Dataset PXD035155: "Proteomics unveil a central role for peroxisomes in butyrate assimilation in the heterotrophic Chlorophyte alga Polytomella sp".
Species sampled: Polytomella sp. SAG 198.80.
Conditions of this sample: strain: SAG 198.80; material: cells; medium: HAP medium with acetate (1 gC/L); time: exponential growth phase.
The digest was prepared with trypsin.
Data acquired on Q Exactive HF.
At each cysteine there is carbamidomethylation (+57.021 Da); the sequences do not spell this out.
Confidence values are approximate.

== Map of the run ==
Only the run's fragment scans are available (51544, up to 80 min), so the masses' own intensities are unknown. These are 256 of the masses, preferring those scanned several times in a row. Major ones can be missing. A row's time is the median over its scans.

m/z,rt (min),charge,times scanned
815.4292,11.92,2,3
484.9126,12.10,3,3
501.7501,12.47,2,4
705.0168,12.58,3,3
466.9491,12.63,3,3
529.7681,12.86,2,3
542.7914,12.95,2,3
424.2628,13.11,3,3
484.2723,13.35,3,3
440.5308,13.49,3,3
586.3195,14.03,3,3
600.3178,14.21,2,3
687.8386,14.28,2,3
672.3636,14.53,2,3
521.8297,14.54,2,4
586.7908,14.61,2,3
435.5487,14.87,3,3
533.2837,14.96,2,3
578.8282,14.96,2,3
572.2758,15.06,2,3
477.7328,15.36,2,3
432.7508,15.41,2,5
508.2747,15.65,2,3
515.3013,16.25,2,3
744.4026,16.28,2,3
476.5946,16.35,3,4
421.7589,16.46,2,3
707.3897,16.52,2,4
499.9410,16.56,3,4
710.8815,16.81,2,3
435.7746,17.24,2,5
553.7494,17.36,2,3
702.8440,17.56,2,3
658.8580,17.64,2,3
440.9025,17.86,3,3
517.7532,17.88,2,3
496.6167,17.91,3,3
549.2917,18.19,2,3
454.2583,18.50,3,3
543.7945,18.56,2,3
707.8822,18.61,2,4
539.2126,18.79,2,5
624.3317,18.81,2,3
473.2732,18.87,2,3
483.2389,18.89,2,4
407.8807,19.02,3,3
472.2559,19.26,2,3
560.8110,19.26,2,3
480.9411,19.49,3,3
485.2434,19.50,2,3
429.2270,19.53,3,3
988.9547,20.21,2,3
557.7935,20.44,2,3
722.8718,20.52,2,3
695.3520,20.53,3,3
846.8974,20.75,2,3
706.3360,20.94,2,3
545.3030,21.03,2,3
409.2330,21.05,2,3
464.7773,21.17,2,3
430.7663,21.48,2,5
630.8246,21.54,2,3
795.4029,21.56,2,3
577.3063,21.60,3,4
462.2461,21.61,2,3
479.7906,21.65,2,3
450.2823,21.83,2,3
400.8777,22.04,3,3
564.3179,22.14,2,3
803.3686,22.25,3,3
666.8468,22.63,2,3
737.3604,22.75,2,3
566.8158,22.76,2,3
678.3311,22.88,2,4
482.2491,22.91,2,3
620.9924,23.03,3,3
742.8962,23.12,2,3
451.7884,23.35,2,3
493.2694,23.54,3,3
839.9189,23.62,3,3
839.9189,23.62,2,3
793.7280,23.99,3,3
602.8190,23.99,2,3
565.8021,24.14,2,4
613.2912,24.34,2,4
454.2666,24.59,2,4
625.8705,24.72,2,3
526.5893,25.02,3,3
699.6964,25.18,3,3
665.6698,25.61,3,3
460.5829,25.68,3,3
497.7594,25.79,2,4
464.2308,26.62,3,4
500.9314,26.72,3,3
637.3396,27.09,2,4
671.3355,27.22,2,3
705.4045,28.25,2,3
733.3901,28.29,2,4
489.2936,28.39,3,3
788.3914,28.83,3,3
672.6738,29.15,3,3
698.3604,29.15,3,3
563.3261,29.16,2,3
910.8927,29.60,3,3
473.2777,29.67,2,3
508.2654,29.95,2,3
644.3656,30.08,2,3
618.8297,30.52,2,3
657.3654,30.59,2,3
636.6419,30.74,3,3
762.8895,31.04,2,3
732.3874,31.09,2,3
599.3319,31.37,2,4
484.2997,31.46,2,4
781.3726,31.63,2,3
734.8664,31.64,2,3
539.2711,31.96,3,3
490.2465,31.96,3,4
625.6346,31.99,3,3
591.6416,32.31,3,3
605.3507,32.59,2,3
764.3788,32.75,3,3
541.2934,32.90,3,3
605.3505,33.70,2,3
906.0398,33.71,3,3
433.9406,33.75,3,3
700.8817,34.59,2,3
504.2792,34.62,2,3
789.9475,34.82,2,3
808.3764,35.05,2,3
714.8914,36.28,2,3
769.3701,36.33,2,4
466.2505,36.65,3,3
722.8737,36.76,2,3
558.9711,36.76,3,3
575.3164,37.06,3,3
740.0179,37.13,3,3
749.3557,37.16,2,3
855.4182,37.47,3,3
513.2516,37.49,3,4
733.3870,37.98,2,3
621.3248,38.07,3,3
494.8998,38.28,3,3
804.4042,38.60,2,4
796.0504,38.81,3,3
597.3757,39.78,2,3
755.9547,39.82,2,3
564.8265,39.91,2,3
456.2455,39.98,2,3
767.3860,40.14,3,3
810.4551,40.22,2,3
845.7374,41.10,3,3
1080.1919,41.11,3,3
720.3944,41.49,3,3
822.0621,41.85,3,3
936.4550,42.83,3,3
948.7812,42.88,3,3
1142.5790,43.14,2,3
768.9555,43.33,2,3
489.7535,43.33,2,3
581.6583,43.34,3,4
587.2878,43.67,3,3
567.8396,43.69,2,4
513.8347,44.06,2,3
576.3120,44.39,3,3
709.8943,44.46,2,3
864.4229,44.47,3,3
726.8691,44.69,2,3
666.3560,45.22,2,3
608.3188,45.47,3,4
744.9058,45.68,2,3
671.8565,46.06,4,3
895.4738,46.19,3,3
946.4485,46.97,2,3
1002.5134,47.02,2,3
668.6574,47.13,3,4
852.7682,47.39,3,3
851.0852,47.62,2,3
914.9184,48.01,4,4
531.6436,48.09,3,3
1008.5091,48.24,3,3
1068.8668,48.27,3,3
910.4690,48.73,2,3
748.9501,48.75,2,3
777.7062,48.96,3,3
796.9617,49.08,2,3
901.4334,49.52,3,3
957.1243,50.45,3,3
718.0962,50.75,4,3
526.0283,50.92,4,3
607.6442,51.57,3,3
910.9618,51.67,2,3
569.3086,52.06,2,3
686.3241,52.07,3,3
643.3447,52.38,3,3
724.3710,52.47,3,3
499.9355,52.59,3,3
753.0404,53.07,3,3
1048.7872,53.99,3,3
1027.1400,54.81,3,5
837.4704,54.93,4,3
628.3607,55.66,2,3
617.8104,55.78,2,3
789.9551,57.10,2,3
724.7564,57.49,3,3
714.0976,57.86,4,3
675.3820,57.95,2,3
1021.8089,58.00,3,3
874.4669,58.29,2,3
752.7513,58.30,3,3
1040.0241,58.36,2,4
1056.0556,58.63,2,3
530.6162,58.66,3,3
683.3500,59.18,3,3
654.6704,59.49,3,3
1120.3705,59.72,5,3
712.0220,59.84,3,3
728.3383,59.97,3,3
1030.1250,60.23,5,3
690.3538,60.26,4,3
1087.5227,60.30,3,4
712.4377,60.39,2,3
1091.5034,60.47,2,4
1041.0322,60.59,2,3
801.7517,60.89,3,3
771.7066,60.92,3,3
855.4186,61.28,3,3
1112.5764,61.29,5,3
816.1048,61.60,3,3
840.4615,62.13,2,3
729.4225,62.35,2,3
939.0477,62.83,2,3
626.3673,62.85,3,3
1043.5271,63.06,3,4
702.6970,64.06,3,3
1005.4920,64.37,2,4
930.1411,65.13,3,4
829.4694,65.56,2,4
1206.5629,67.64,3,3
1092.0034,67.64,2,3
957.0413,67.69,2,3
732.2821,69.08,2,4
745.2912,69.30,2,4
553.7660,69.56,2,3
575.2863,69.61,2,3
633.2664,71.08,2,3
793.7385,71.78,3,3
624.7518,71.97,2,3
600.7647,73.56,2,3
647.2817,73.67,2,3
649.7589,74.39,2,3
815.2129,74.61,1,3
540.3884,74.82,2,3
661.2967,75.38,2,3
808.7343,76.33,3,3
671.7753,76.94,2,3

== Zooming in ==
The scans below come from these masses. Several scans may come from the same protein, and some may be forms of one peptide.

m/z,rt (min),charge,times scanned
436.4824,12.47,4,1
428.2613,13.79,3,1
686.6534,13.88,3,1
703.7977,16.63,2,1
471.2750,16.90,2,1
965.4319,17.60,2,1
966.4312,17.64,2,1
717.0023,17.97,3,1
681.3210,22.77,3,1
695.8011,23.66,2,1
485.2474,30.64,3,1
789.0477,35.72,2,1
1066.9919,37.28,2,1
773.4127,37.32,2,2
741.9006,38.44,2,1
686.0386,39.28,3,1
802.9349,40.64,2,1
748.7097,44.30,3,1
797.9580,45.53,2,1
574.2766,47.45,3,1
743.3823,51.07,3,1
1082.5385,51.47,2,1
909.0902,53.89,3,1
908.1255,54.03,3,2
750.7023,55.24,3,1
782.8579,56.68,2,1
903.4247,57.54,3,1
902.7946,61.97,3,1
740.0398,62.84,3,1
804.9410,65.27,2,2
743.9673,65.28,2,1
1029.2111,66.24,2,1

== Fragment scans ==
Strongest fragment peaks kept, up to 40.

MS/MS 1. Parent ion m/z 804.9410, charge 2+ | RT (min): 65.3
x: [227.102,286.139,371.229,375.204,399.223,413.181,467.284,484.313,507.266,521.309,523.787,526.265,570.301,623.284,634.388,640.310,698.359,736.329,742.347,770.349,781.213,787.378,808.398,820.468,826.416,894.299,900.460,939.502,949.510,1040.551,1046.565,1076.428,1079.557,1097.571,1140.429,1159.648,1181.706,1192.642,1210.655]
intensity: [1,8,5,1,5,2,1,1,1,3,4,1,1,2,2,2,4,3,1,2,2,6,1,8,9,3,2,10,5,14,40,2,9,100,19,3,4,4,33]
Ion assignments:
* 570.301 = y4
* 698.359 = y5
* 826.416 = y6
* 939.502 = y7
* 1040.551 = y8
* 1097.571 = y9
* 1210.655 = y10
* 286.139 = b3
* 399.223 = b4
* 1079.557 = y9-H2O
* 1192.642 = y10-H2O
* 371.229 = a4
Peptide candidates: {"LGDLIGTLQQFFTR": "99%"}
Source protein: phenylalanine--tRNA ligase (PPAR00522_LOCUS5821, A0A7S0YCZ8, Polytomella parva)

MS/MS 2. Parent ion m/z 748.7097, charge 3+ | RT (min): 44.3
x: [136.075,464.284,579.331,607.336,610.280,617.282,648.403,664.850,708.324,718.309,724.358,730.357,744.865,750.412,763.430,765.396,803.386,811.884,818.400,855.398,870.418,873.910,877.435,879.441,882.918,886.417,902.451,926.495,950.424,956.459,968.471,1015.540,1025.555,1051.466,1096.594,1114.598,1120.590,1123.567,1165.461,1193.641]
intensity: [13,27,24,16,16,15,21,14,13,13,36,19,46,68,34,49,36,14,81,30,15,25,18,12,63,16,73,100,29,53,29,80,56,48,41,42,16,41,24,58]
Ion assignments:
* 464.284 = y4
* 648.403 = y6
* 763.430 = y7
* 926.495 = y8
* 1025.555 = y9
* 1096.594 = y10
* 1193.641 = y11
* 803.386 = b7
* 950.424 = b8
* 1051.466 = b9
* 610.280 = b11++
* 882.918 = y16-H2O++
* 886.417 = b8-CH4SO
* 136.075 = Y immonium
Peptide candidates: {"YGIKPEDM(+15.99)TPAVYDAIFLGK": "90%"}
Source protein: leucine--tRNA ligase (PPAR00522_LOCUS6220, A0A7S0UUZ6, Polytomella parva)

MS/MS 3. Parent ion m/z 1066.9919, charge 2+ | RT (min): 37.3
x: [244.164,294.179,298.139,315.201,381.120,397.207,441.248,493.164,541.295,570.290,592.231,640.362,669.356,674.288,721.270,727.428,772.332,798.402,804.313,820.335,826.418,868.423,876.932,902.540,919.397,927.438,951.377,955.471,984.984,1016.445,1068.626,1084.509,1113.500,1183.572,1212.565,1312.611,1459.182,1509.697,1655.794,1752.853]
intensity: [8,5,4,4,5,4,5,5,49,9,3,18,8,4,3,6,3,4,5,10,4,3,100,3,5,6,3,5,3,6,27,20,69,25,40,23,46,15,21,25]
Ion assignments:
* 244.164 = y2
* 315.201 = y3
* 541.295 = y5
* 640.362 = y6
* 826.418 = y8
* 955.471 = y9
* 1084.509 = y10
* 1183.572 = y11
* 1312.611 = y12
* 1655.794 = y15
* 1752.853 = y16
* 876.932 = y16++
* 381.120 = b3
* 674.288 = b6
* 868.423 = y16-NH3++
* 294.179 = int. PPV
* 298.139 = int. PEA
* 397.207 = int. VPEA
* 441.248 = int. PPVF
* 570.290 = int. PPVFE
* 669.356 = int. PPVFEV
Peptide candidates: {"YGCPPVFEVEEADVPEAPK": "99%"}
Source protein: leucine--tRNA ligase (PPAR00522_LOCUS6220, A0A7S0UUZ6, Polytomella parva)

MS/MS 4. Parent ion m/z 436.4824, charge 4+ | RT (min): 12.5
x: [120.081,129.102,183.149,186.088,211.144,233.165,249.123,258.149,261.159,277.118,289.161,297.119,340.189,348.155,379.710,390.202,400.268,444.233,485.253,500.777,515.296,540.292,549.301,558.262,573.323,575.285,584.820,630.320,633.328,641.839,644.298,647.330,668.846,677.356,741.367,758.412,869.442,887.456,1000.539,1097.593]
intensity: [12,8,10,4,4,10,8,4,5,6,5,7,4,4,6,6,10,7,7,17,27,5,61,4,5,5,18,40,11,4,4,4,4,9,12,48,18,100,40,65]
Ion assignments:
* 400.268 = y3
* 515.296 = y4
* 258.149 = y4++
* 630.320 = y5
* 758.412 = y6
* 379.710 = y6++
* 887.456 = y7
* 444.233 = y7++
* 1000.539 = y8
* 500.777 = y8++
* 1097.593 = y9
* 549.301 = y9++
* 584.820 = y10++
* 641.839 = y11++
* 677.356 = y12++
* 261.159 = b2
* 390.202 = b3
* 575.285 = b5
* 129.102 = y1-H2O
* 869.442 = y7-H2O
* 540.292 = y9-H2O++
* 633.328 = y11-NH3++
* 668.846 = y12-NH3++
* 558.262 = b5-NH3
* 741.367 = b13-H2O++
* 233.165 = a2
* 183.149 = int. PI-CO
* 186.088 = int. AN
* 211.144 = int. PI
* 249.123 = int. FE-CO
* 277.118 = int. FE
* 340.189 = int. PIE
* 348.155 = int. FEA
* 120.081 = F immonium
Peptide candidates: {"IFEANAPIEKDDRPK": "99%"}
Source protein: leucine--tRNA ligase (PPAR00522_LOCUS6220, A0A7S0UUZ6, Polytomella parva)

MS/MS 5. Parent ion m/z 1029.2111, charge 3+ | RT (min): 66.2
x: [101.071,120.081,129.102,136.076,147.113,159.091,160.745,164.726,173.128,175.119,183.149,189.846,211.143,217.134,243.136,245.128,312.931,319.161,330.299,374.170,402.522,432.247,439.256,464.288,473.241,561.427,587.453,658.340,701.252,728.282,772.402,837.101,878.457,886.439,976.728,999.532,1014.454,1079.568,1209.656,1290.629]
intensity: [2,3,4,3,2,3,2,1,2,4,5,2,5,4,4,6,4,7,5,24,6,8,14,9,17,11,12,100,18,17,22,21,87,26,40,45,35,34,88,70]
Ion assignments:
* 147.113 = y1
* 319.161 = y3
* 432.247 = y4
* 658.340 = y6
* 886.439 = y8
* 999.532 = y9
* 1209.656 = y11
* 1290.629 = b11
* 129.102 = y1-H2O
* 183.149 = int. LP-CO
* 211.143 = int. LP
* 217.134 = int. PF-CO
* 243.136 = int. EL
* 245.128 = int. PF
* 374.170 = int. PFE
* 439.256 = int. EVIP
* 473.241 = int. PFEV
* 120.081 = F immonium
* 136.076 = Y immonium
* 159.091 = W immonium
Peptide candidates: {"AKYGVEDEWVLPFEVIPIIDIPELGDK as its M+1 isotope": "90%"}
Source protein: leucine--tRNA ligase (PPAR00522_LOCUS6220, A0A7S0UUZ6, Polytomella parva)

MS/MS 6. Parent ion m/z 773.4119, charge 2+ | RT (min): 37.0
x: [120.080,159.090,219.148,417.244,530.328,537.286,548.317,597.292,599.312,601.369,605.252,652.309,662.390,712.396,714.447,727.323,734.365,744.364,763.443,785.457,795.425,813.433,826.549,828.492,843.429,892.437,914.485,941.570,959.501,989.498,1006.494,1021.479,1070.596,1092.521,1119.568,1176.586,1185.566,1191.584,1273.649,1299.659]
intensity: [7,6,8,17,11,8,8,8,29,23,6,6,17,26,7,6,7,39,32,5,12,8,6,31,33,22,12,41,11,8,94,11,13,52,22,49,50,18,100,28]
Ion assignments:
* 417.244 = y4
* 530.328 = y5
* 601.369 = y6
* 714.447 = y7
* 828.492 = y8
* 941.570 = y9
* 605.252 = b5
* 219.148 = a2
* 120.080 = F immonium
Peptide candidates: {"VFDNEINIAIAQAK": "90%"}
Source protein: leucine--tRNA ligase (PPAR00522_LOCUS6220, A0A7S0UUZ6, Polytomella parva)

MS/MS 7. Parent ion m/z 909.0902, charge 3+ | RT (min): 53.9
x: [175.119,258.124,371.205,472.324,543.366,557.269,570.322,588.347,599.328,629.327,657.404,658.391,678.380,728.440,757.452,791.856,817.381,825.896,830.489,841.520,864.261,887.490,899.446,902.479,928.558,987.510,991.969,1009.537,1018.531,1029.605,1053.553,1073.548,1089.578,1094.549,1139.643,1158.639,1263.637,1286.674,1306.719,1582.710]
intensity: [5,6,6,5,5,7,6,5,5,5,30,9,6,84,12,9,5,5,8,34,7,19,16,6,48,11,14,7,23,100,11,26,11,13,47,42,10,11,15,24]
Ion assignments:
* 175.119 = y1
* 472.324 = y4
* 543.366 = y5
* 657.404 = y6
* 728.440 = y7
* 841.520 = y8
* 928.558 = y9
* 1029.605 = y10
* 1158.639 = y11
* 258.124 = b2
* 371.205 = b3
* 557.269 = b5
Peptide candidates: {"WALADAGDGM(+15.99)DDANFETSIANAAILR as its M+1 isotope": "85%"}
Source protein: leucine--tRNA ligase (PPAR00522_LOCUS6220, A0A7S0UUZ6, Polytomella parva)

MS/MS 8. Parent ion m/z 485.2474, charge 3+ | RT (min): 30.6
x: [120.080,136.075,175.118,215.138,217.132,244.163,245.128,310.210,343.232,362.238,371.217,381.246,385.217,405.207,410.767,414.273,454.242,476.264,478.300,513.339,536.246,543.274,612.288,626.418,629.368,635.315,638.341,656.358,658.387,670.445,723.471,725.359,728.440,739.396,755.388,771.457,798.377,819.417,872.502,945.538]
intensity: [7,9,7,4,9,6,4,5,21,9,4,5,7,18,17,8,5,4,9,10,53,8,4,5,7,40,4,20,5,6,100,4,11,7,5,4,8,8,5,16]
Ion assignments:
* 175.118 = y1
* 405.207 = y3
* 536.246 = y4
* 635.315 = y5
* 798.377 = y6
* 543.274 = b5
* 656.358 = b6
* 819.417 = b7
* 638.341 = b6-H2O
* 136.075 = Y immonium
Peptide candidates: {"GLKDELYVMTER": "99%"}
Source protein: leucine--tRNA ligase (PPAR00522_LOCUS6220, A0A7S0UUZ6, Polytomella parva)

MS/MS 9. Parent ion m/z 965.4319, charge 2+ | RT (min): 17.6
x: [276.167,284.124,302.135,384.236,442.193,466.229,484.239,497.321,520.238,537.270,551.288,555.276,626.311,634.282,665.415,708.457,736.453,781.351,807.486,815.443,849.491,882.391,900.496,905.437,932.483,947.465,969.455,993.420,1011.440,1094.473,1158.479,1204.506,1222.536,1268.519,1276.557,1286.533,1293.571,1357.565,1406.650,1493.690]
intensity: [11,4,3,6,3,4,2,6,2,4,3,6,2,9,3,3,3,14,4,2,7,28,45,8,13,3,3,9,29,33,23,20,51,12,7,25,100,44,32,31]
Ion assignments:
* 276.167 = y2
* 520.238 = y4
* 634.282 = y5
* 781.351 = y6
* 882.391 = y7
* 1011.440 = y8
* 1158.479 = y9
* 1286.533 = y10
* 1357.565 = y11
* 302.135 = b3
* 993.420 = y8-H2O
* 1094.473 = y9-CH4SO
* 1222.536 = y10-CH4SO
* 1268.519 = y10-H2O
* 1293.571 = y11-CH4SO
* 1406.650 = y12-CH4SO
* 1493.690 = y13-CH4SO
* 284.124 = b3-H2O
* 442.193 = b5-H2O
* 555.276 = b6-H2O
* 626.311 = b7-H2O
Peptide candidates: {"ATEASLAQM(+15.99)ETFNEDTR": "99%"}
Source protein: leucine--tRNA ligase (PPAR00522_LOCUS6220, A0A7S0UUZ6, Polytomella parva)

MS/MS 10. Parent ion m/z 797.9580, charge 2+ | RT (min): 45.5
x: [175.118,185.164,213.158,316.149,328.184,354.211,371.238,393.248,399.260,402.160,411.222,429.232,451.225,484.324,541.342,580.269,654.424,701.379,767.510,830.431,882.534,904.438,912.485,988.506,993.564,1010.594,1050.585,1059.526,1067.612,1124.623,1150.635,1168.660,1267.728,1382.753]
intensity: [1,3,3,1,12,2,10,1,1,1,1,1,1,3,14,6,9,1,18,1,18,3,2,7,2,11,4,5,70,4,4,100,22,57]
Ion assignments:
* 175.118 = y1
* 371.238 = y3
* 484.324 = y4
* 541.342 = y5
* 654.424 = y6
* 767.510 = y7
* 882.534 = y8
* 1010.594 = y9
* 1067.612 = y10
* 1168.660 = y11
* 1267.728 = y12
* 1382.753 = y13
* 213.158 = b2
* 328.184 = b3
* 354.211 = y3-NH3
* 993.564 = y9-NH3
* 1050.585 = y10-NH3
* 185.164 = a2
* 316.149 = int. DVT
* 402.160 = int. TGQD
* 429.232 = int. LDVT
Peptide candidates: {"VLDVTGQDLIGLPVR": "99%"}
Source protein: leucine--tRNA ligase (PPAR00522_LOCUS6220, A0A7S0UUZ6, Polytomella parva)

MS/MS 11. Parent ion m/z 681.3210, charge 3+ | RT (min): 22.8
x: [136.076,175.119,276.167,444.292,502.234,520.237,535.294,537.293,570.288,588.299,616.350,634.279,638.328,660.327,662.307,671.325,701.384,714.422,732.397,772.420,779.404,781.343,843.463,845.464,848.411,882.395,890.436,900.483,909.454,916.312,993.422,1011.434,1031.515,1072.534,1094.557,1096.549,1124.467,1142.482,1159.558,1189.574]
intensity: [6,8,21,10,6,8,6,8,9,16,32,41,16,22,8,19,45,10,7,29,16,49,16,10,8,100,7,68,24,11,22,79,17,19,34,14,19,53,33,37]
Against scan 9, the neutral mass is about 112.09 Da heavier. The peaks in common include scan 9's y2, y4, y5, y6, y7 and y8.
Ion assignments:
* 175.119 = y1
* 276.167 = y2
* 520.237 = y4
* 634.279 = y5
* 781.343 = y6
* 882.395 = y7
* 1011.434 = y8
* 1142.482 = y9
* 588.299 = b6
* 701.384 = b7
* 772.420 = b8
* 900.483 = b9
* 1031.515 = b10
* 993.422 = y8-H2O
* 1124.467 = y9-H2O
* 570.288 = b6-H2O
Peptide candidates: {"KATEASLAQMETFNEDTR": "99%"}
Source protein: leucine--tRNA ligase (PPAR00522_LOCUS6220, A0A7S0UUZ6, Polytomella parva)

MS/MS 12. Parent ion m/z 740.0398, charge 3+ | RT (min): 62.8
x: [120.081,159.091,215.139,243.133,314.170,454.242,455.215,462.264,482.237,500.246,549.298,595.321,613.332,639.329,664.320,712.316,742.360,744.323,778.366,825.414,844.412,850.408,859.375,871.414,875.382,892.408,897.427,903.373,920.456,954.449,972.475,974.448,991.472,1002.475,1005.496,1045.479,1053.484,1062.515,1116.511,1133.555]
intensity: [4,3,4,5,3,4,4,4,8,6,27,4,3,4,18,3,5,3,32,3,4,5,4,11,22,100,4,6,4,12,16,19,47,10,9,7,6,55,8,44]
Ion assignments:
* 462.264 = y4
* 549.298 = y5
* 664.320 = y6
* 778.366 = y7
* 892.408 = y8
* 991.472 = y9
* 1062.515 = y10
* 1133.555 = y11
* 243.133 = b2
* 314.170 = b3
* 500.246 = b4
* 613.332 = b5
* 871.414 = b7
* 972.475 = b8
* 875.382 = y8-NH3
* 974.448 = y9-NH3
* 1045.479 = y10-NH3
* 1116.511 = y11-NH3
* 482.237 = b4-H2O
* 595.321 = b5-H2O
* 954.449 = b8-H2O
* 215.139 = a2
* 159.091 = W immonium
Peptide candidates: {"ELAWIEETLAAVNNDSSSLR": "99%"}
Source protein: leucine--tRNA ligase (PPAR00522_LOCUS6220, A0A7S0UUZ6, Polytomella parva)

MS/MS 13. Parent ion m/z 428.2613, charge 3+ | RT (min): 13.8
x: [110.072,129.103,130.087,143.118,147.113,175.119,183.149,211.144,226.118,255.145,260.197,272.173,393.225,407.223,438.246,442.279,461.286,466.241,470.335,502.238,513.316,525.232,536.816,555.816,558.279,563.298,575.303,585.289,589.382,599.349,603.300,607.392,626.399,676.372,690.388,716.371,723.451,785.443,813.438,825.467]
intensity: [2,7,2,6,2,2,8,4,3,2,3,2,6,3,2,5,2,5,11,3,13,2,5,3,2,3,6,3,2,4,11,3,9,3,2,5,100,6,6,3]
Ion assignments:
* 147.113 = y1
* 260.197 = y2
* 470.335 = y4
* 607.392 = y5
* 536.816 = y10++
* 211.144 = b2
* 563.298 = b6
* 676.372 = b7
* 813.438 = b8
* 407.223 = b8++
* 129.103 = y1-H2O
* 130.087 = y1-NH3
* 183.149 = a2
* 785.443 = a8
* 461.286 = int. LHPL
* 110.072 = H immonium
Peptide candidates: {"PITGGHLHPLLK": "99%"}
Source protein: phenylalanine--tRNA ligase (PPAR00522_LOCUS5821, A0A7S0YCZ8, Polytomella parva)

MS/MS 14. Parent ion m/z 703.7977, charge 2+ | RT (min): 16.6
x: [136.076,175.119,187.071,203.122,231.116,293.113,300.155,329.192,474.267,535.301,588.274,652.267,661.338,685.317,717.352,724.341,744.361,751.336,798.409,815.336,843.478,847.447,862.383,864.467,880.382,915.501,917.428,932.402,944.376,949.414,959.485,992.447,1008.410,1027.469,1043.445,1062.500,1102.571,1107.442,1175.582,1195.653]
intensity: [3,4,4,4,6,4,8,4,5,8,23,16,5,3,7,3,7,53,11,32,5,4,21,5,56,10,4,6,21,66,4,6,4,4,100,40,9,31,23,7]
Ion assignments:
* 175.119 = y1
* 652.267 = y6
* 815.336 = y7
* 944.376 = y8
* 1107.442 = y9
* 187.071 = b2
* 300.155 = b3
* 329.192 = y3-CH4SO
* 588.274 = y6-CH4SO
* 751.336 = y7-CH4SO
* 880.382 = y8-CH4SO
* 1043.445 = y9-CH4SO
* 136.076 = Y immonium
Peptide candidates: {"DAIYEYGSDAM(+15.99)R": "99%"}
Source protein: leucine--tRNA ligase (PPAR00522_LOCUS6220, A0A7S0UUZ6, Polytomella parva)

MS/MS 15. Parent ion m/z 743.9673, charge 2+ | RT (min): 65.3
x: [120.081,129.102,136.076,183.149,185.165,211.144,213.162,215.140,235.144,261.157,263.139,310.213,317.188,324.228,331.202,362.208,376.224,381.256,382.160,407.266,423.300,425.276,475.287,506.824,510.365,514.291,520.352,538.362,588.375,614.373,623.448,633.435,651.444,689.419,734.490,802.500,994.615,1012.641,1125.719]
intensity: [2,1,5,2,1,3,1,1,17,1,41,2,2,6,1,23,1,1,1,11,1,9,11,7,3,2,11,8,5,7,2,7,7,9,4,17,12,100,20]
Ion assignments:
* 261.157 = y2
* 588.375 = y5
* 689.419 = y6
* 802.500 = y7
* 506.824 = y9++
* 263.139 = b2
* 362.208 = b3
* 475.287 = b4
* 1012.641 = b9
* 1125.719 = b10
* 129.102 = y1-H2O
* 994.615 = b9-H2O
* 235.144 = a2
* 183.149 = int. LP-CO
* 185.165 = int. VL-CO
* 211.144 = int. LP
* 213.162 = int. VL
* 215.140 = int. LT
* 310.213 = int. VLP
* 324.228 = int. LPL
* 376.224 = int. YVL
* 423.300 = int. VLPL
* 425.276 = int. PLLT
* 538.362 = int. PLLTI
* 651.444 = int. PLLTIL
* 136.076 = Y immonium
Peptide candidates: {"VYVLPLLTILTNK": "99%"}
Source protein: leucine--tRNA ligase (PPAR00522_LOCUS6220, A0A7S0UUZ6, Polytomella parva)

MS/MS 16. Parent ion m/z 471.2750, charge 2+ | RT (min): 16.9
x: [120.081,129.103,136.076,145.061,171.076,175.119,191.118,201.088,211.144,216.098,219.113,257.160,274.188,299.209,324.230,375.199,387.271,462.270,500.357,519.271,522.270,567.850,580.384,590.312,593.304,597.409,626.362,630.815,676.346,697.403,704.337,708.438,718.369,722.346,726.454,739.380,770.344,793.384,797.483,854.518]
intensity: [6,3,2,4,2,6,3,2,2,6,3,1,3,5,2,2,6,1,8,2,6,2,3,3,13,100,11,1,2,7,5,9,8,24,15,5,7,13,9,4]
Ion assignments:
* 175.119 = y1
* 274.188 = y2
* 387.271 = y3
* 500.357 = y4
* 597.409 = y5
* 299.209 = y5++
* 726.454 = y6
* 797.483 = y7
* 854.518 = y8
* 145.061 = b2
* 216.098 = b3
* 257.160 = y2-NH3
* 580.384 = y5-NH3
* 708.438 = y6-H2O
* 462.270 = precursor-H2O++
* 201.088 = int. AE
* 211.144 = int. PL
* 324.230 = int. PLI
Peptide candidates: {"SGAEPLIVR": "99%"}
Source protein: phenylalanine--tRNA ligase (PPAR00522_LOCUS5821, A0A7S0YCZ8, Polytomella parva)

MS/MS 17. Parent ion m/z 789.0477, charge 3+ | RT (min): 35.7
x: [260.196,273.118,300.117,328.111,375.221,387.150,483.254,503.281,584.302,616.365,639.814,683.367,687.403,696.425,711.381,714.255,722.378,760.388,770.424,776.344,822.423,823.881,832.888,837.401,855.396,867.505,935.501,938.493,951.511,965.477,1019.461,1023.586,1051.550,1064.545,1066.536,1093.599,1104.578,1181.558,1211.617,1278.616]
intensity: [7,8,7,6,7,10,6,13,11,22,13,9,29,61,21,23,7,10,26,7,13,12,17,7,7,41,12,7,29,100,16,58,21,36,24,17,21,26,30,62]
Ion assignments:
* 260.196 = y2
* 375.221 = y3
* 503.281 = y4
* 616.365 = y5
* 687.403 = y6
* 951.511 = y8
* 1066.536 = y9
* 1181.558 = y10
* 1278.616 = y11
* 639.814 = y11++
* 832.888 = y15++
* 823.881 = y15-H2O++
* 584.302 = b7-H2O
* 683.367 = b8-H2O
* 300.117 = int. PSD
* 328.111 = int. PDD
* 387.150 = int. PSDS
Peptide candidates: {"GTGVVTSVPSDSPDDYTALQDLK": "90%"}
Source protein: leucine--tRNA ligase (PPAR00522_LOCUS6220, A0A7S0UUZ6, Polytomella parva)

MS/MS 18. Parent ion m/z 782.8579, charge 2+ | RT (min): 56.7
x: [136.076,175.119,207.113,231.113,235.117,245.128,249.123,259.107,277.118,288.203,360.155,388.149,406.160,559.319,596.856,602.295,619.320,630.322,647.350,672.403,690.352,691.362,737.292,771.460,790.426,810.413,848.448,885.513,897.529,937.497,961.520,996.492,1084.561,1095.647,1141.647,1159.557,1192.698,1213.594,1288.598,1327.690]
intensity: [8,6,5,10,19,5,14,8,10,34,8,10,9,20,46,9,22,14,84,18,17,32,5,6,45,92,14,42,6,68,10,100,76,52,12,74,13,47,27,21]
Ion assignments:
* 175.119 = y1
* 288.203 = y2
* 647.350 = y5
* 810.413 = y6
* 996.492 = y7
* 1159.557 = y8
* 1288.598 = y9
* 277.118 = b2
* 406.160 = b3
* 630.322 = y5-NH3
* 259.107 = b2-H2O
* 388.149 = b3-H2O
* 737.292 = b5-H2O
* 249.123 = a2
* 245.128 = int. PF
* 360.155 = int. PFD
* 136.076 = Y immonium
Peptide candidates: {"EFEYWYPFDLR": "99%"}
Source protein: leucine--tRNA ligase (PPAR00522_LOCUS6220, A0A7S0UUZ6, Polytomella parva)

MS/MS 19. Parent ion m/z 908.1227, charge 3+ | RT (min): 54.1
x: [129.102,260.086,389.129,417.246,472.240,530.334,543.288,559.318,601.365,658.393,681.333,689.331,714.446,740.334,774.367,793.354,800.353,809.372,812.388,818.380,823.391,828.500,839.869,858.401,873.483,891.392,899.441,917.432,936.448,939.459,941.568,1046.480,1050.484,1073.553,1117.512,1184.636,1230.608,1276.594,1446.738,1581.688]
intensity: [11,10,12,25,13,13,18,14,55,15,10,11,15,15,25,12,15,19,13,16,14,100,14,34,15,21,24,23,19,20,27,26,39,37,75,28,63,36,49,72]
Against scan 6, this peptide measures about 1176.54 Da heavier. Recurring here: that scan's y4, y5, y6, y7, y8 and y9.
Ion assignments:
* 417.246 = y4
* 530.334 = y5
* 601.365 = y6
* 714.446 = y7
* 828.500 = y8
* 941.568 = y9
* 1184.636 = y11
* 1446.738 = y13
* 260.086 = b3
* 389.129 = b4
* 1276.594 = b12
* 891.392 = b16++
* 129.102 = y1-H2O
* 818.380 = b15-NH3++
Peptide candidates: {"SGDELTLM(+15.99)ADKVFDNEINIAIAQAK": "90%"}
Source protein: leucine--tRNA ligase (PPAR00522_LOCUS6220, A0A7S0UUZ6, Polytomella parva)

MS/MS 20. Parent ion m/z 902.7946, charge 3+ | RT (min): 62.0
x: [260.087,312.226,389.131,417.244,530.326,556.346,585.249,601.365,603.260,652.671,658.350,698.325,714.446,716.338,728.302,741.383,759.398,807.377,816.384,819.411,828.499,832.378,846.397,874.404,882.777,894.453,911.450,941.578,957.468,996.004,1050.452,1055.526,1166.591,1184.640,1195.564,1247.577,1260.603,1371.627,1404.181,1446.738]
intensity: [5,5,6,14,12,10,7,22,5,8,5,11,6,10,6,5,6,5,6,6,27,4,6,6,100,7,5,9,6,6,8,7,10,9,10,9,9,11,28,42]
Compared with scan 19, the neutral mass is about 15.98 Da lighter. The peaks in common include scan 19's y4, y5, y6, y7, y8, y9, y11 and y13. Moved by the same mass: scan 19's b12 to 1260.603.
Ion assignments:
* 417.244 = y4
* 530.326 = y5
* 601.365 = y6
* 714.446 = y7
* 828.499 = y8
* 941.578 = y9
* 1184.640 = y11
* 1446.738 = y13
* 996.004 = y18++
* 260.087 = b3
* 389.131 = b4
* 603.260 = b6
* 716.338 = b7
* 1260.603 = b12
* 585.249 = b6-H2O
* 698.325 = b7-H2O
* 874.404 = b16-H2O++
Peptide candidates: {"SGDELTLMADKVFDNEINIAIAQAK": "99%"}
Source protein: leucine--tRNA ligase (PPAR00522_LOCUS6220, A0A7S0UUZ6, Polytomella parva)

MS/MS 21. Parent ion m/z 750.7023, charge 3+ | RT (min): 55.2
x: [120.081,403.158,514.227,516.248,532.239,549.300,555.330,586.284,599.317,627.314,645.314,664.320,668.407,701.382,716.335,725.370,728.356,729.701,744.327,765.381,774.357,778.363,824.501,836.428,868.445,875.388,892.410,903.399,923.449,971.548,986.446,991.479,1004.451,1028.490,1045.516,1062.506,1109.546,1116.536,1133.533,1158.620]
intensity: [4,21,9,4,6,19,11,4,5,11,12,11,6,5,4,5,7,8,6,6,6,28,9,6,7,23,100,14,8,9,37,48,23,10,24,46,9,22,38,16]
Compared with scan 12, the neutral mass is about 31.99 Da heavier. The peaks in common include scan 12's y5, y6, y7, y8, y9, y10 and y11. Shifted by that mass: that scan's b4 to 532.239, b5 to 645.314, b7 to 903.399, b8 to 1004.451.
Ion assignments:
* 549.300 = y5
* 664.320 = y6
* 778.363 = y7
* 892.410 = y8
* 991.479 = y9
* 1062.506 = y10
* 1133.533 = y11
* 532.239 = b4
* 645.314 = b5
* 774.357 = b6
* 903.399 = b7
* 1004.451 = b8
* 875.388 = y8-NH3
* 1116.536 = y11-NH3
* 514.227 = b4-H2O
* 627.314 = b5-H2O
* 986.446 = b8-H2O
Peptide candidates: {"ELAW(+31.99)IEETLAAVNNDSSSLR": "85%"}
Source protein: leucine--tRNA ligase (PPAR00522_LOCUS6220, A0A7S0UUZ6, Polytomella parva)

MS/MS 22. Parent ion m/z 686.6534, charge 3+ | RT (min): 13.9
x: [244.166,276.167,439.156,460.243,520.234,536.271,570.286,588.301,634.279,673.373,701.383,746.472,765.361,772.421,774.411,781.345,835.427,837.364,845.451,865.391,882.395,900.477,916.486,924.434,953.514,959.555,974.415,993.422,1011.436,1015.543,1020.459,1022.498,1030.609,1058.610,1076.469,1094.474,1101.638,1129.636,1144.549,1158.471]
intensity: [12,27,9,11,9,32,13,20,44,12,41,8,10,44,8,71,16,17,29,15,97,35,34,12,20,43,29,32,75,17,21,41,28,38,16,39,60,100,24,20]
Compared with scan 11, this peptide measures about 16.00 Da heavier. The peaks in common include scan 11's b8, b9, y2, y4, y5, y6, y7 and y8. Moved by the same mass: that scan's y9 to 1158.471.
Ion assignments:
* 276.167 = y2
* 520.234 = y4
* 634.279 = y5
* 781.345 = y6
* 882.395 = y7
* 1011.436 = y8
* 1158.471 = y9
* 588.301 = b6
* 701.383 = b7
* 772.421 = b8
* 900.477 = b9
* 993.422 = y8-H2O
* 1094.474 = y9-CH4SO
* 570.286 = b6-H2O
Peptide candidates: {"KATEASLAQM(+15.99)ETFNEDTR": "99%"}
Source protein: leucine--tRNA ligase (PPAR00522_LOCUS6220, A0A7S0UUZ6, Polytomella parva)

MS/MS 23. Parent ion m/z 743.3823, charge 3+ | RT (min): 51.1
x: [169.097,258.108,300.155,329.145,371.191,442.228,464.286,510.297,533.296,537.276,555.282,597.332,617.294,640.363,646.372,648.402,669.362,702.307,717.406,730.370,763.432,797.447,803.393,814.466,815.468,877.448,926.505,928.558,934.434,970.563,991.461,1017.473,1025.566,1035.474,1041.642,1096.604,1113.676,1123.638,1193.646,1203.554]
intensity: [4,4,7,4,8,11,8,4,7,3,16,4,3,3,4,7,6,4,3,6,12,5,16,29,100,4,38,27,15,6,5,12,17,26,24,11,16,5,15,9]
Relative to scan 2, the neutral mass is about 15.98 Da lighter. Recurring here: that scan's b7, y4, y6, y7, y8, y9, y10 and y11. Shifted by that mass: scan 2's b8 to 934.434, b9 to 1035.474.
Ion assignments:
* 464.286 = y4
* 648.402 = y6
* 763.432 = y7
* 926.505 = y8
* 1025.566 = y9
* 1096.604 = y10
* 1193.646 = y11
* 597.332 = y11++
* 803.393 = b7
* 934.434 = b8
* 1035.474 = b9
* 1203.554 = b11
* 1017.473 = b9-H2O
* 300.155 = int. DAI
* 617.294 = int. PAVYDA
Peptide candidates: {"YGIKPEDMTPAVYDAIFLGK": "90%"}
Source protein: leucine--tRNA ligase (PPAR00522_LOCUS6220, A0A7S0UUZ6, Polytomella parva)

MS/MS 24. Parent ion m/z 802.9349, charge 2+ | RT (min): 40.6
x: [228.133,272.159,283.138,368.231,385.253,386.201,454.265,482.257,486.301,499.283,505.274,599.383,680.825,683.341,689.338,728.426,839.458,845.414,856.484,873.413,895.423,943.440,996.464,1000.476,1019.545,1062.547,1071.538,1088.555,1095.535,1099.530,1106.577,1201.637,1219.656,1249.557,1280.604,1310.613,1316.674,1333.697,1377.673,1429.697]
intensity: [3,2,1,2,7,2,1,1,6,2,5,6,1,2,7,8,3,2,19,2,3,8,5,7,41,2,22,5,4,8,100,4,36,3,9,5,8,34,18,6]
Ion assignments:
* 385.253 = y3
* 486.301 = y4
* 599.383 = y5
* 728.426 = y6
* 856.484 = y7
* 1019.545 = y8
* 1106.577 = y9
* 1219.656 = y10
* 1333.697 = y11
* 272.159 = b3
* 386.201 = b4
* 499.283 = b5
* 839.458 = y7-NH3
* 1316.674 = y11-NH3
* 482.257 = b5-NH3
* 228.133 = int. LN
Peptide candidates: {"SALNLSYQELTPLR": "99%"}
Source protein: leucine--tRNA ligase (PPAR00522_LOCUS6220, A0A7S0UUZ6, Polytomella parva)

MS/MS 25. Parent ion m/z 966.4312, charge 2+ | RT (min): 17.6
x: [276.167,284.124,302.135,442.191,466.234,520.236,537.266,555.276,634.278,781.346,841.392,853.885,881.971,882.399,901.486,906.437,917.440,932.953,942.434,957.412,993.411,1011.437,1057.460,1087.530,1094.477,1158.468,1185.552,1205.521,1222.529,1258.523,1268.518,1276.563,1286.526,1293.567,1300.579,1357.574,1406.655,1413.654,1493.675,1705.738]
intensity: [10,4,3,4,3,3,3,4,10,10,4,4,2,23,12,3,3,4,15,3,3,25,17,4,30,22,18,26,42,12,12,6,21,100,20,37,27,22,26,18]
Ion assignments:
* 276.167 = y2
* 520.236 = y4
* 634.278 = y5
* 781.346 = y6
* 882.399 = y7
* 1011.437 = y8
* 1158.468 = y9
* 1286.526 = y10
* 1357.574 = y11
* 302.135 = b3
* 1094.477 = y9-CH4SO
* 1222.529 = y10-CH4SO
* 1268.518 = y10-H2O
* 1293.567 = y11-CH4SO
* 1406.655 = y12-CH4SO
* 284.124 = b3-H2O
* 442.191 = b5-H2O
* 555.276 = b6-H2O
Peptide candidates: {"ATEASLAQM(+15.99)ETFNEDTR as its M+2 isotope": "99%"}
Source protein: leucine--tRNA ligase (PPAR00522_LOCUS6220, A0A7S0UUZ6, Polytomella parva)

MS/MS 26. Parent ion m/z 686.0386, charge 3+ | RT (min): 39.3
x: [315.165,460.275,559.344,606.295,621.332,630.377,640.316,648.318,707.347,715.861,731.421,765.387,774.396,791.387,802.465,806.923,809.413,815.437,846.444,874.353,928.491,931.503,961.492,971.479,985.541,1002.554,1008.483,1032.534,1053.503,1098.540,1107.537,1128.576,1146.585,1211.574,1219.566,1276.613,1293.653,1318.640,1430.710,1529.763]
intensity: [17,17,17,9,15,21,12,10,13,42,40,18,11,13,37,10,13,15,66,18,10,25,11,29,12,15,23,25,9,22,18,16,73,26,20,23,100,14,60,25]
Ion assignments:
* 460.275 = y4
* 559.344 = y5
* 630.377 = y6
* 731.421 = y7
* 802.465 = y8
* 931.503 = y9
* 1032.534 = y10
* 1146.585 = y11
* 1293.653 = y12
* 1430.710 = y13
* 715.861 = y13++
* 1529.763 = y14
* 765.387 = y14++
* 928.491 = y17++
* 315.165 = b3
* 1128.576 = y11-H2O
* 1276.613 = y12-NH3
* 707.347 = y13-NH3++
Peptide candidates: {"LSNLVVHFNTEATAVEALK": "99%"}
Source protein: leucine--tRNA ligase (PPAR00522_LOCUS6220, A0A7S0UUZ6, Polytomella parva)

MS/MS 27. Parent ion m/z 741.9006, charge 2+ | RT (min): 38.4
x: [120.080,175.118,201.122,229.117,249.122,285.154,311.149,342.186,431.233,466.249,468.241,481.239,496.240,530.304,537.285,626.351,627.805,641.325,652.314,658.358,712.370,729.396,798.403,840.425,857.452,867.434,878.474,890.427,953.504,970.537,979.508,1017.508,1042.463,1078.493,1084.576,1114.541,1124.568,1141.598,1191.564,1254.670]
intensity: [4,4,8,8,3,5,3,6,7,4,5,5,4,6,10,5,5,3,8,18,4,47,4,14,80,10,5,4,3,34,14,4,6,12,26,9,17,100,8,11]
Ion assignments:
* 175.118 = y1
* 431.233 = y3
* 530.304 = y4
* 658.358 = y5
* 729.396 = y6
* 857.452 = y7
* 970.537 = y8
* 1084.576 = y9
* 1141.598 = y10
* 229.117 = b2
* 626.351 = b6
* 953.504 = b9
* 712.370 = y6-NH3
* 840.425 = y7-NH3
* 1124.568 = y10-NH3
* 496.240 = b5-NH3
* 201.122 = a2
* 285.154 = int. LGN
Peptide candidates: {"DLLGNIQAQVQQR": "99%"}
Source protein: leucine--tRNA ligase (PPAR00522_LOCUS6220, A0A7S0UUZ6, Polytomella parva)

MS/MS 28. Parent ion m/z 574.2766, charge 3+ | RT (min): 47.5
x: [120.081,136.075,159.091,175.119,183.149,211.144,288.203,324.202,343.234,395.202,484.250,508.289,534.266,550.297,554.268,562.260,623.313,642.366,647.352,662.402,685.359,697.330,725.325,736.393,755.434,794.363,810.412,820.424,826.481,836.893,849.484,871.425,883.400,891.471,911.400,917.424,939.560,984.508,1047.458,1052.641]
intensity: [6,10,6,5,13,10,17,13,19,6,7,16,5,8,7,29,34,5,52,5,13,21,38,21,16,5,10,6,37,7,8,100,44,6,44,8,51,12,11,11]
Against scan 18, this peptide measures about 156.11 Da heavier. The peaks in common include that scan's y1, y2, y5 and y6. Shifted by that mass: that scan's b3 to 562.260 (b4 here).
Ion assignments:
* 175.119 = y1
* 288.203 = y2
* 550.297 = y4
* 647.352 = y5
* 810.412 = y6
* 562.260 = b4
* 725.325 = b5
* 911.400 = b6
* 534.266 = a4
* 697.330 = a5
* 120.081 = F immonium
* 136.075 = Y immonium
* 159.091 = W immonium
Peptide candidates: {"REFEYWYPFDLR": "99%"}
Source protein: leucine--tRNA ligase (PPAR00522_LOCUS6220, A0A7S0UUZ6, Polytomella parva)

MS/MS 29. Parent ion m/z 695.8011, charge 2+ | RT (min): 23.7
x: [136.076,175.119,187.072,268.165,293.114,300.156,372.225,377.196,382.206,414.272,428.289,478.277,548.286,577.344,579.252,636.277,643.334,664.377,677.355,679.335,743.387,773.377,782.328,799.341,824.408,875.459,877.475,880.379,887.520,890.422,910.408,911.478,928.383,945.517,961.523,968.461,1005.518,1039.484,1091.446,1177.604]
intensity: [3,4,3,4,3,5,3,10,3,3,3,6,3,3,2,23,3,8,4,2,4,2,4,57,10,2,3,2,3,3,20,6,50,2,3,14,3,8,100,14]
Compared with scan 14, the neutral mass is about 15.99 Da lighter. Recurring here: scan 14's b2, b3 and y1. Moved by the same mass: scan 14's y6 to 636.277, y7 to 799.341, y8 to 928.383, y9 to 1091.446.
Ion assignments:
* 175.119 = y1
* 377.196 = y3
* 579.252 = y5
* 636.277 = y6
* 799.341 = y7
* 928.383 = y8
* 1091.446 = y9
* 187.072 = b2
* 300.156 = b3
* 293.114 = int. YE
* 136.076 = Y immonium
Peptide candidates: {"DAIYEYGSDAMR": "99%"}
Source protein: leucine--tRNA ligase (PPAR00522_LOCUS6220, A0A7S0UUZ6, Polytomella parva)

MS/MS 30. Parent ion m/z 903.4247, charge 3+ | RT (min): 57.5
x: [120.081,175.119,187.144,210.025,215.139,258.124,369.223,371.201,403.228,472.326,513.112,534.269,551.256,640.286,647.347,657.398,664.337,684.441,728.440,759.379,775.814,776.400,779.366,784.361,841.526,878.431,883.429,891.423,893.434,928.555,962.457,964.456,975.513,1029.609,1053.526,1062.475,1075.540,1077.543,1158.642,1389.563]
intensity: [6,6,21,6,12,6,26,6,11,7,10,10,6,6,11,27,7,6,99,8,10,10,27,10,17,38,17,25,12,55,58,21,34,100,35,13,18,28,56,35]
Ion assignments:
* 175.119 = y1
* 472.326 = y4
* 657.398 = y6
* 728.440 = y7
* 841.526 = y8
* 928.555 = y9
* 1029.609 = y10
* 1158.642 = y11
* 258.124 = b2
* 371.201 = b3
* 120.081 = F immonium
Peptide candidates: {"WALADAGDGMDDANFETSIANAAILR": "90%"}
Source protein: leucine--tRNA ligase (PPAR00522_LOCUS6220, A0A7S0UUZ6, Polytomella parva)

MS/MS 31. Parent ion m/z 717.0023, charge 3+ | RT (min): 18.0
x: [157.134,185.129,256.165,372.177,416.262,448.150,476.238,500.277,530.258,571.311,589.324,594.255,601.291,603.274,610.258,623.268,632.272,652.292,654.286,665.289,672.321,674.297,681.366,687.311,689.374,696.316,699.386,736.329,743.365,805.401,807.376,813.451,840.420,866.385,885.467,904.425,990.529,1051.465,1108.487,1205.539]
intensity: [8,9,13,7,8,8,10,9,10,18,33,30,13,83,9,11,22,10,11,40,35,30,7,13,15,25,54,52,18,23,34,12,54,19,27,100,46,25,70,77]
Ion assignments:
* 594.255 = y5
* 665.289 = y6
* 736.329 = y7
* 904.425 = y9
* 185.129 = b2
* 256.165 = b3
* 530.258 = y5-CH4SO
* 601.291 = y6-CH4SO
* 743.365 = y8-CH4SO
* 840.420 = y9-CH4SO
* 157.134 = a2
* 448.150 = int. M(+15.99)AND
Peptide candidates: {"ALAAATEAVM(+15.99)ANDPAAAGM(+15.99)NEK": "90%"}
Source protein: leucine--tRNA ligase (PPAR00522_LOCUS6220, A0A7S0UUZ6, Polytomella parva)

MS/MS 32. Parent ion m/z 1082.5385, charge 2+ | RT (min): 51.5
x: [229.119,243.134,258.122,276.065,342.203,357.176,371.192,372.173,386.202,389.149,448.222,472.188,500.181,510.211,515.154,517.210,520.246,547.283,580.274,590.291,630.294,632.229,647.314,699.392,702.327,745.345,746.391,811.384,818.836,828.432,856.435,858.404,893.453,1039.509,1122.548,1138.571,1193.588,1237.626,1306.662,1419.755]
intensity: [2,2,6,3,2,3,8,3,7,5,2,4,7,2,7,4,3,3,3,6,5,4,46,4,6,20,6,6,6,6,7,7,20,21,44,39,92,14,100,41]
Ion assignments:
* 590.291 = y4
* 647.314 = y5
* 746.391 = y6
* 893.453 = y7
* 1122.548 = y9
* 1193.588 = y10
* 1306.662 = y11
* 1419.755 = y12
* 229.119 = b2
* 357.176 = b3
* 517.210 = b4
* 632.229 = b5
* 858.404 = b7
* 386.202 = y3-H2O
* 630.294 = y5-NH3
* 500.181 = b4-NH3
* 276.065 = int. CD
* 342.203 = int. DLI
* 389.149 = int. CDL
Peptide candidates: {"VEQCDLIIATQFVGWQEK": "99%"}
Source protein: leucine--tRNA ligase (PPAR00522_LOCUS6220, A0A7S0UUZ6, Polytomella parva)

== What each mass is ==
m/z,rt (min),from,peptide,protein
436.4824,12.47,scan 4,IFEANAPIEKDDRPK,leucine--tRNA ligase (A0A7S0UUZ6)
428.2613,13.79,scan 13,PITGGHLHPLLK,phenylalanine--tRNA ligase (A0A7S0YCZ8)
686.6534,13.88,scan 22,KATEASLAQM(+15.99)ETFNEDTR,leucine--tRNA ligase (A0A7S0UUZ6)
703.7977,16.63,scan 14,DAIYEYGSDAM(+15.99)R,leucine--tRNA ligase (A0A7S0UUZ6)
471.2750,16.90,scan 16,SGAEPLIVR,phenylalanine--tRNA ligase (A0A7S0YCZ8)
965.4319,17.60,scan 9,ATEASLAQM(+15.99)ETFNEDTR,leucine--tRNA ligase (A0A7S0UUZ6)
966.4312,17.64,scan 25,ATEASLAQM(+15.99)ETFNEDTR as its M+2 isotope,leucine--tRNA ligase (A0A7S0UUZ6)
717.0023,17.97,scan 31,ALAAATEAVM(+15.99)ANDPAAAGM(+15.99)NEK,leucine--tRNA ligase (A0A7S0UUZ6)
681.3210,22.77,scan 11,KATEASLAQMETFNEDTR,leucine--tRNA ligase (A0A7S0UUZ6)
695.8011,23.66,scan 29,DAIYEYGSDAMR,leucine--tRNA ligase (A0A7S0UUZ6)
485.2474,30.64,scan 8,GLKDELYVMTER,leucine--tRNA ligase (A0A7S0UUZ6)
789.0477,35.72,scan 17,GTGVVTSVPSDSPDDYTALQDLK,leucine--tRNA ligase (A0A7S0UUZ6)
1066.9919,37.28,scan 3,YGCPPVFEVEEADVPEAPK,leucine--tRNA ligase (A0A7S0UUZ6)
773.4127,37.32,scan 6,VFDNEINIAIAQAK,leucine--tRNA ligase (A0A7S0UUZ6)
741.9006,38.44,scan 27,DLLGNIQAQVQQR,leucine--tRNA ligase (A0A7S0UUZ6)
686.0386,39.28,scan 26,LSNLVVHFNTEATAVEALK,leucine--tRNA ligase (A0A7S0UUZ6)
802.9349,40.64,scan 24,SALNLSYQELTPLR,leucine--tRNA ligase (A0A7S0UUZ6)
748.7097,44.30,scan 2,YGIKPEDM(+15.99)TPAVYDAIFLGK,leucine--tRNA ligase (A0A7S0UUZ6)
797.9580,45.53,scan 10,VLDVTGQDLIGLPVR,leucine--tRNA ligase (A0A7S0UUZ6)
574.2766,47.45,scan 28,REFEYWYPFDLR,leucine--tRNA ligase (A0A7S0UUZ6)
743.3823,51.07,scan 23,YGIKPEDMTPAVYDAIFLGK,leucine--tRNA ligase (A0A7S0UUZ6)
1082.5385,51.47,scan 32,VEQCDLIIATQFVGWQEK,leucine--tRNA ligase (A0A7S0UUZ6)
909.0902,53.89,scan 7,WALADAGDGM(+15.99)DDANFETSIANAAILR as its M+1 isotope,leucine--tRNA ligase (A0A7S0UUZ6)
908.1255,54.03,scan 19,SGDELTLM(+15.99)ADKVFDNEINIAIAQAK,leucine--tRNA ligase (A0A7S0UUZ6)
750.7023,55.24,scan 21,ELAW(+31.99)IEETLAAVNNDSSSLR,leucine--tRNA ligase (A0A7S0UUZ6)
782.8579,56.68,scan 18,EFEYWYPFDLR,leucine--tRNA ligase (A0A7S0UUZ6)
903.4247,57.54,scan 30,WALADAGDGMDDANFETSIANAAILR,leucine--tRNA ligase (A0A7S0UUZ6)
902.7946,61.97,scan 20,SGDELTLMADKVFDNEINIAIAQAK,leucine--tRNA ligase (A0A7S0UUZ6)
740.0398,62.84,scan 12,ELAWIEETLAAVNNDSSSLR,leucine--tRNA ligase (A0A7S0UUZ6)
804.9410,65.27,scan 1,LGDLIGTLQQFFTR,phenylalanine--tRNA ligase (A0A7S0YCZ8)
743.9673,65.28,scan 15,VYVLPLLTILTNK,leucine--tRNA ligase (A0A7S0UUZ6)
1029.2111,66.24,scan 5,AKYGVEDEWVLPFEVIPIIDIPELGDK as its M+1 isotope,leucine--tRNA ligase (A0A7S0UUZ6)

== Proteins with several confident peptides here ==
- Scans 1, 13 and 16: 3 peptides of phenylalanine--tRNA ligase (PPAR00522_LOCUS5821, A0A7S0YCZ8, Polytomella parva). These scans cover residues 118-126, 216-227 and 381-394 of its 494 residues.
- Scans 2, 3, 4, 5, 6, 7, 8, 9, 10, 11, 12, 14, 15, 17, 18, 19, 20, 21, 22, 23, 24, 25, 26, 27, 28, 29, 30, 31 and 32: 22 peptides of leucine--tRNA ligase (PPAR00522_LOCUS6220, A0A7S0UUZ6, Polytomella parva). These scans cover residues 15-27, 33-47, 113-131, 326-351, 357-371, 380-415, 422-448, 549-566, 631-650, 671-682, 740-777, 781-825, 969-986, 1006-1027 and 1077-1095 of its 1124 residues.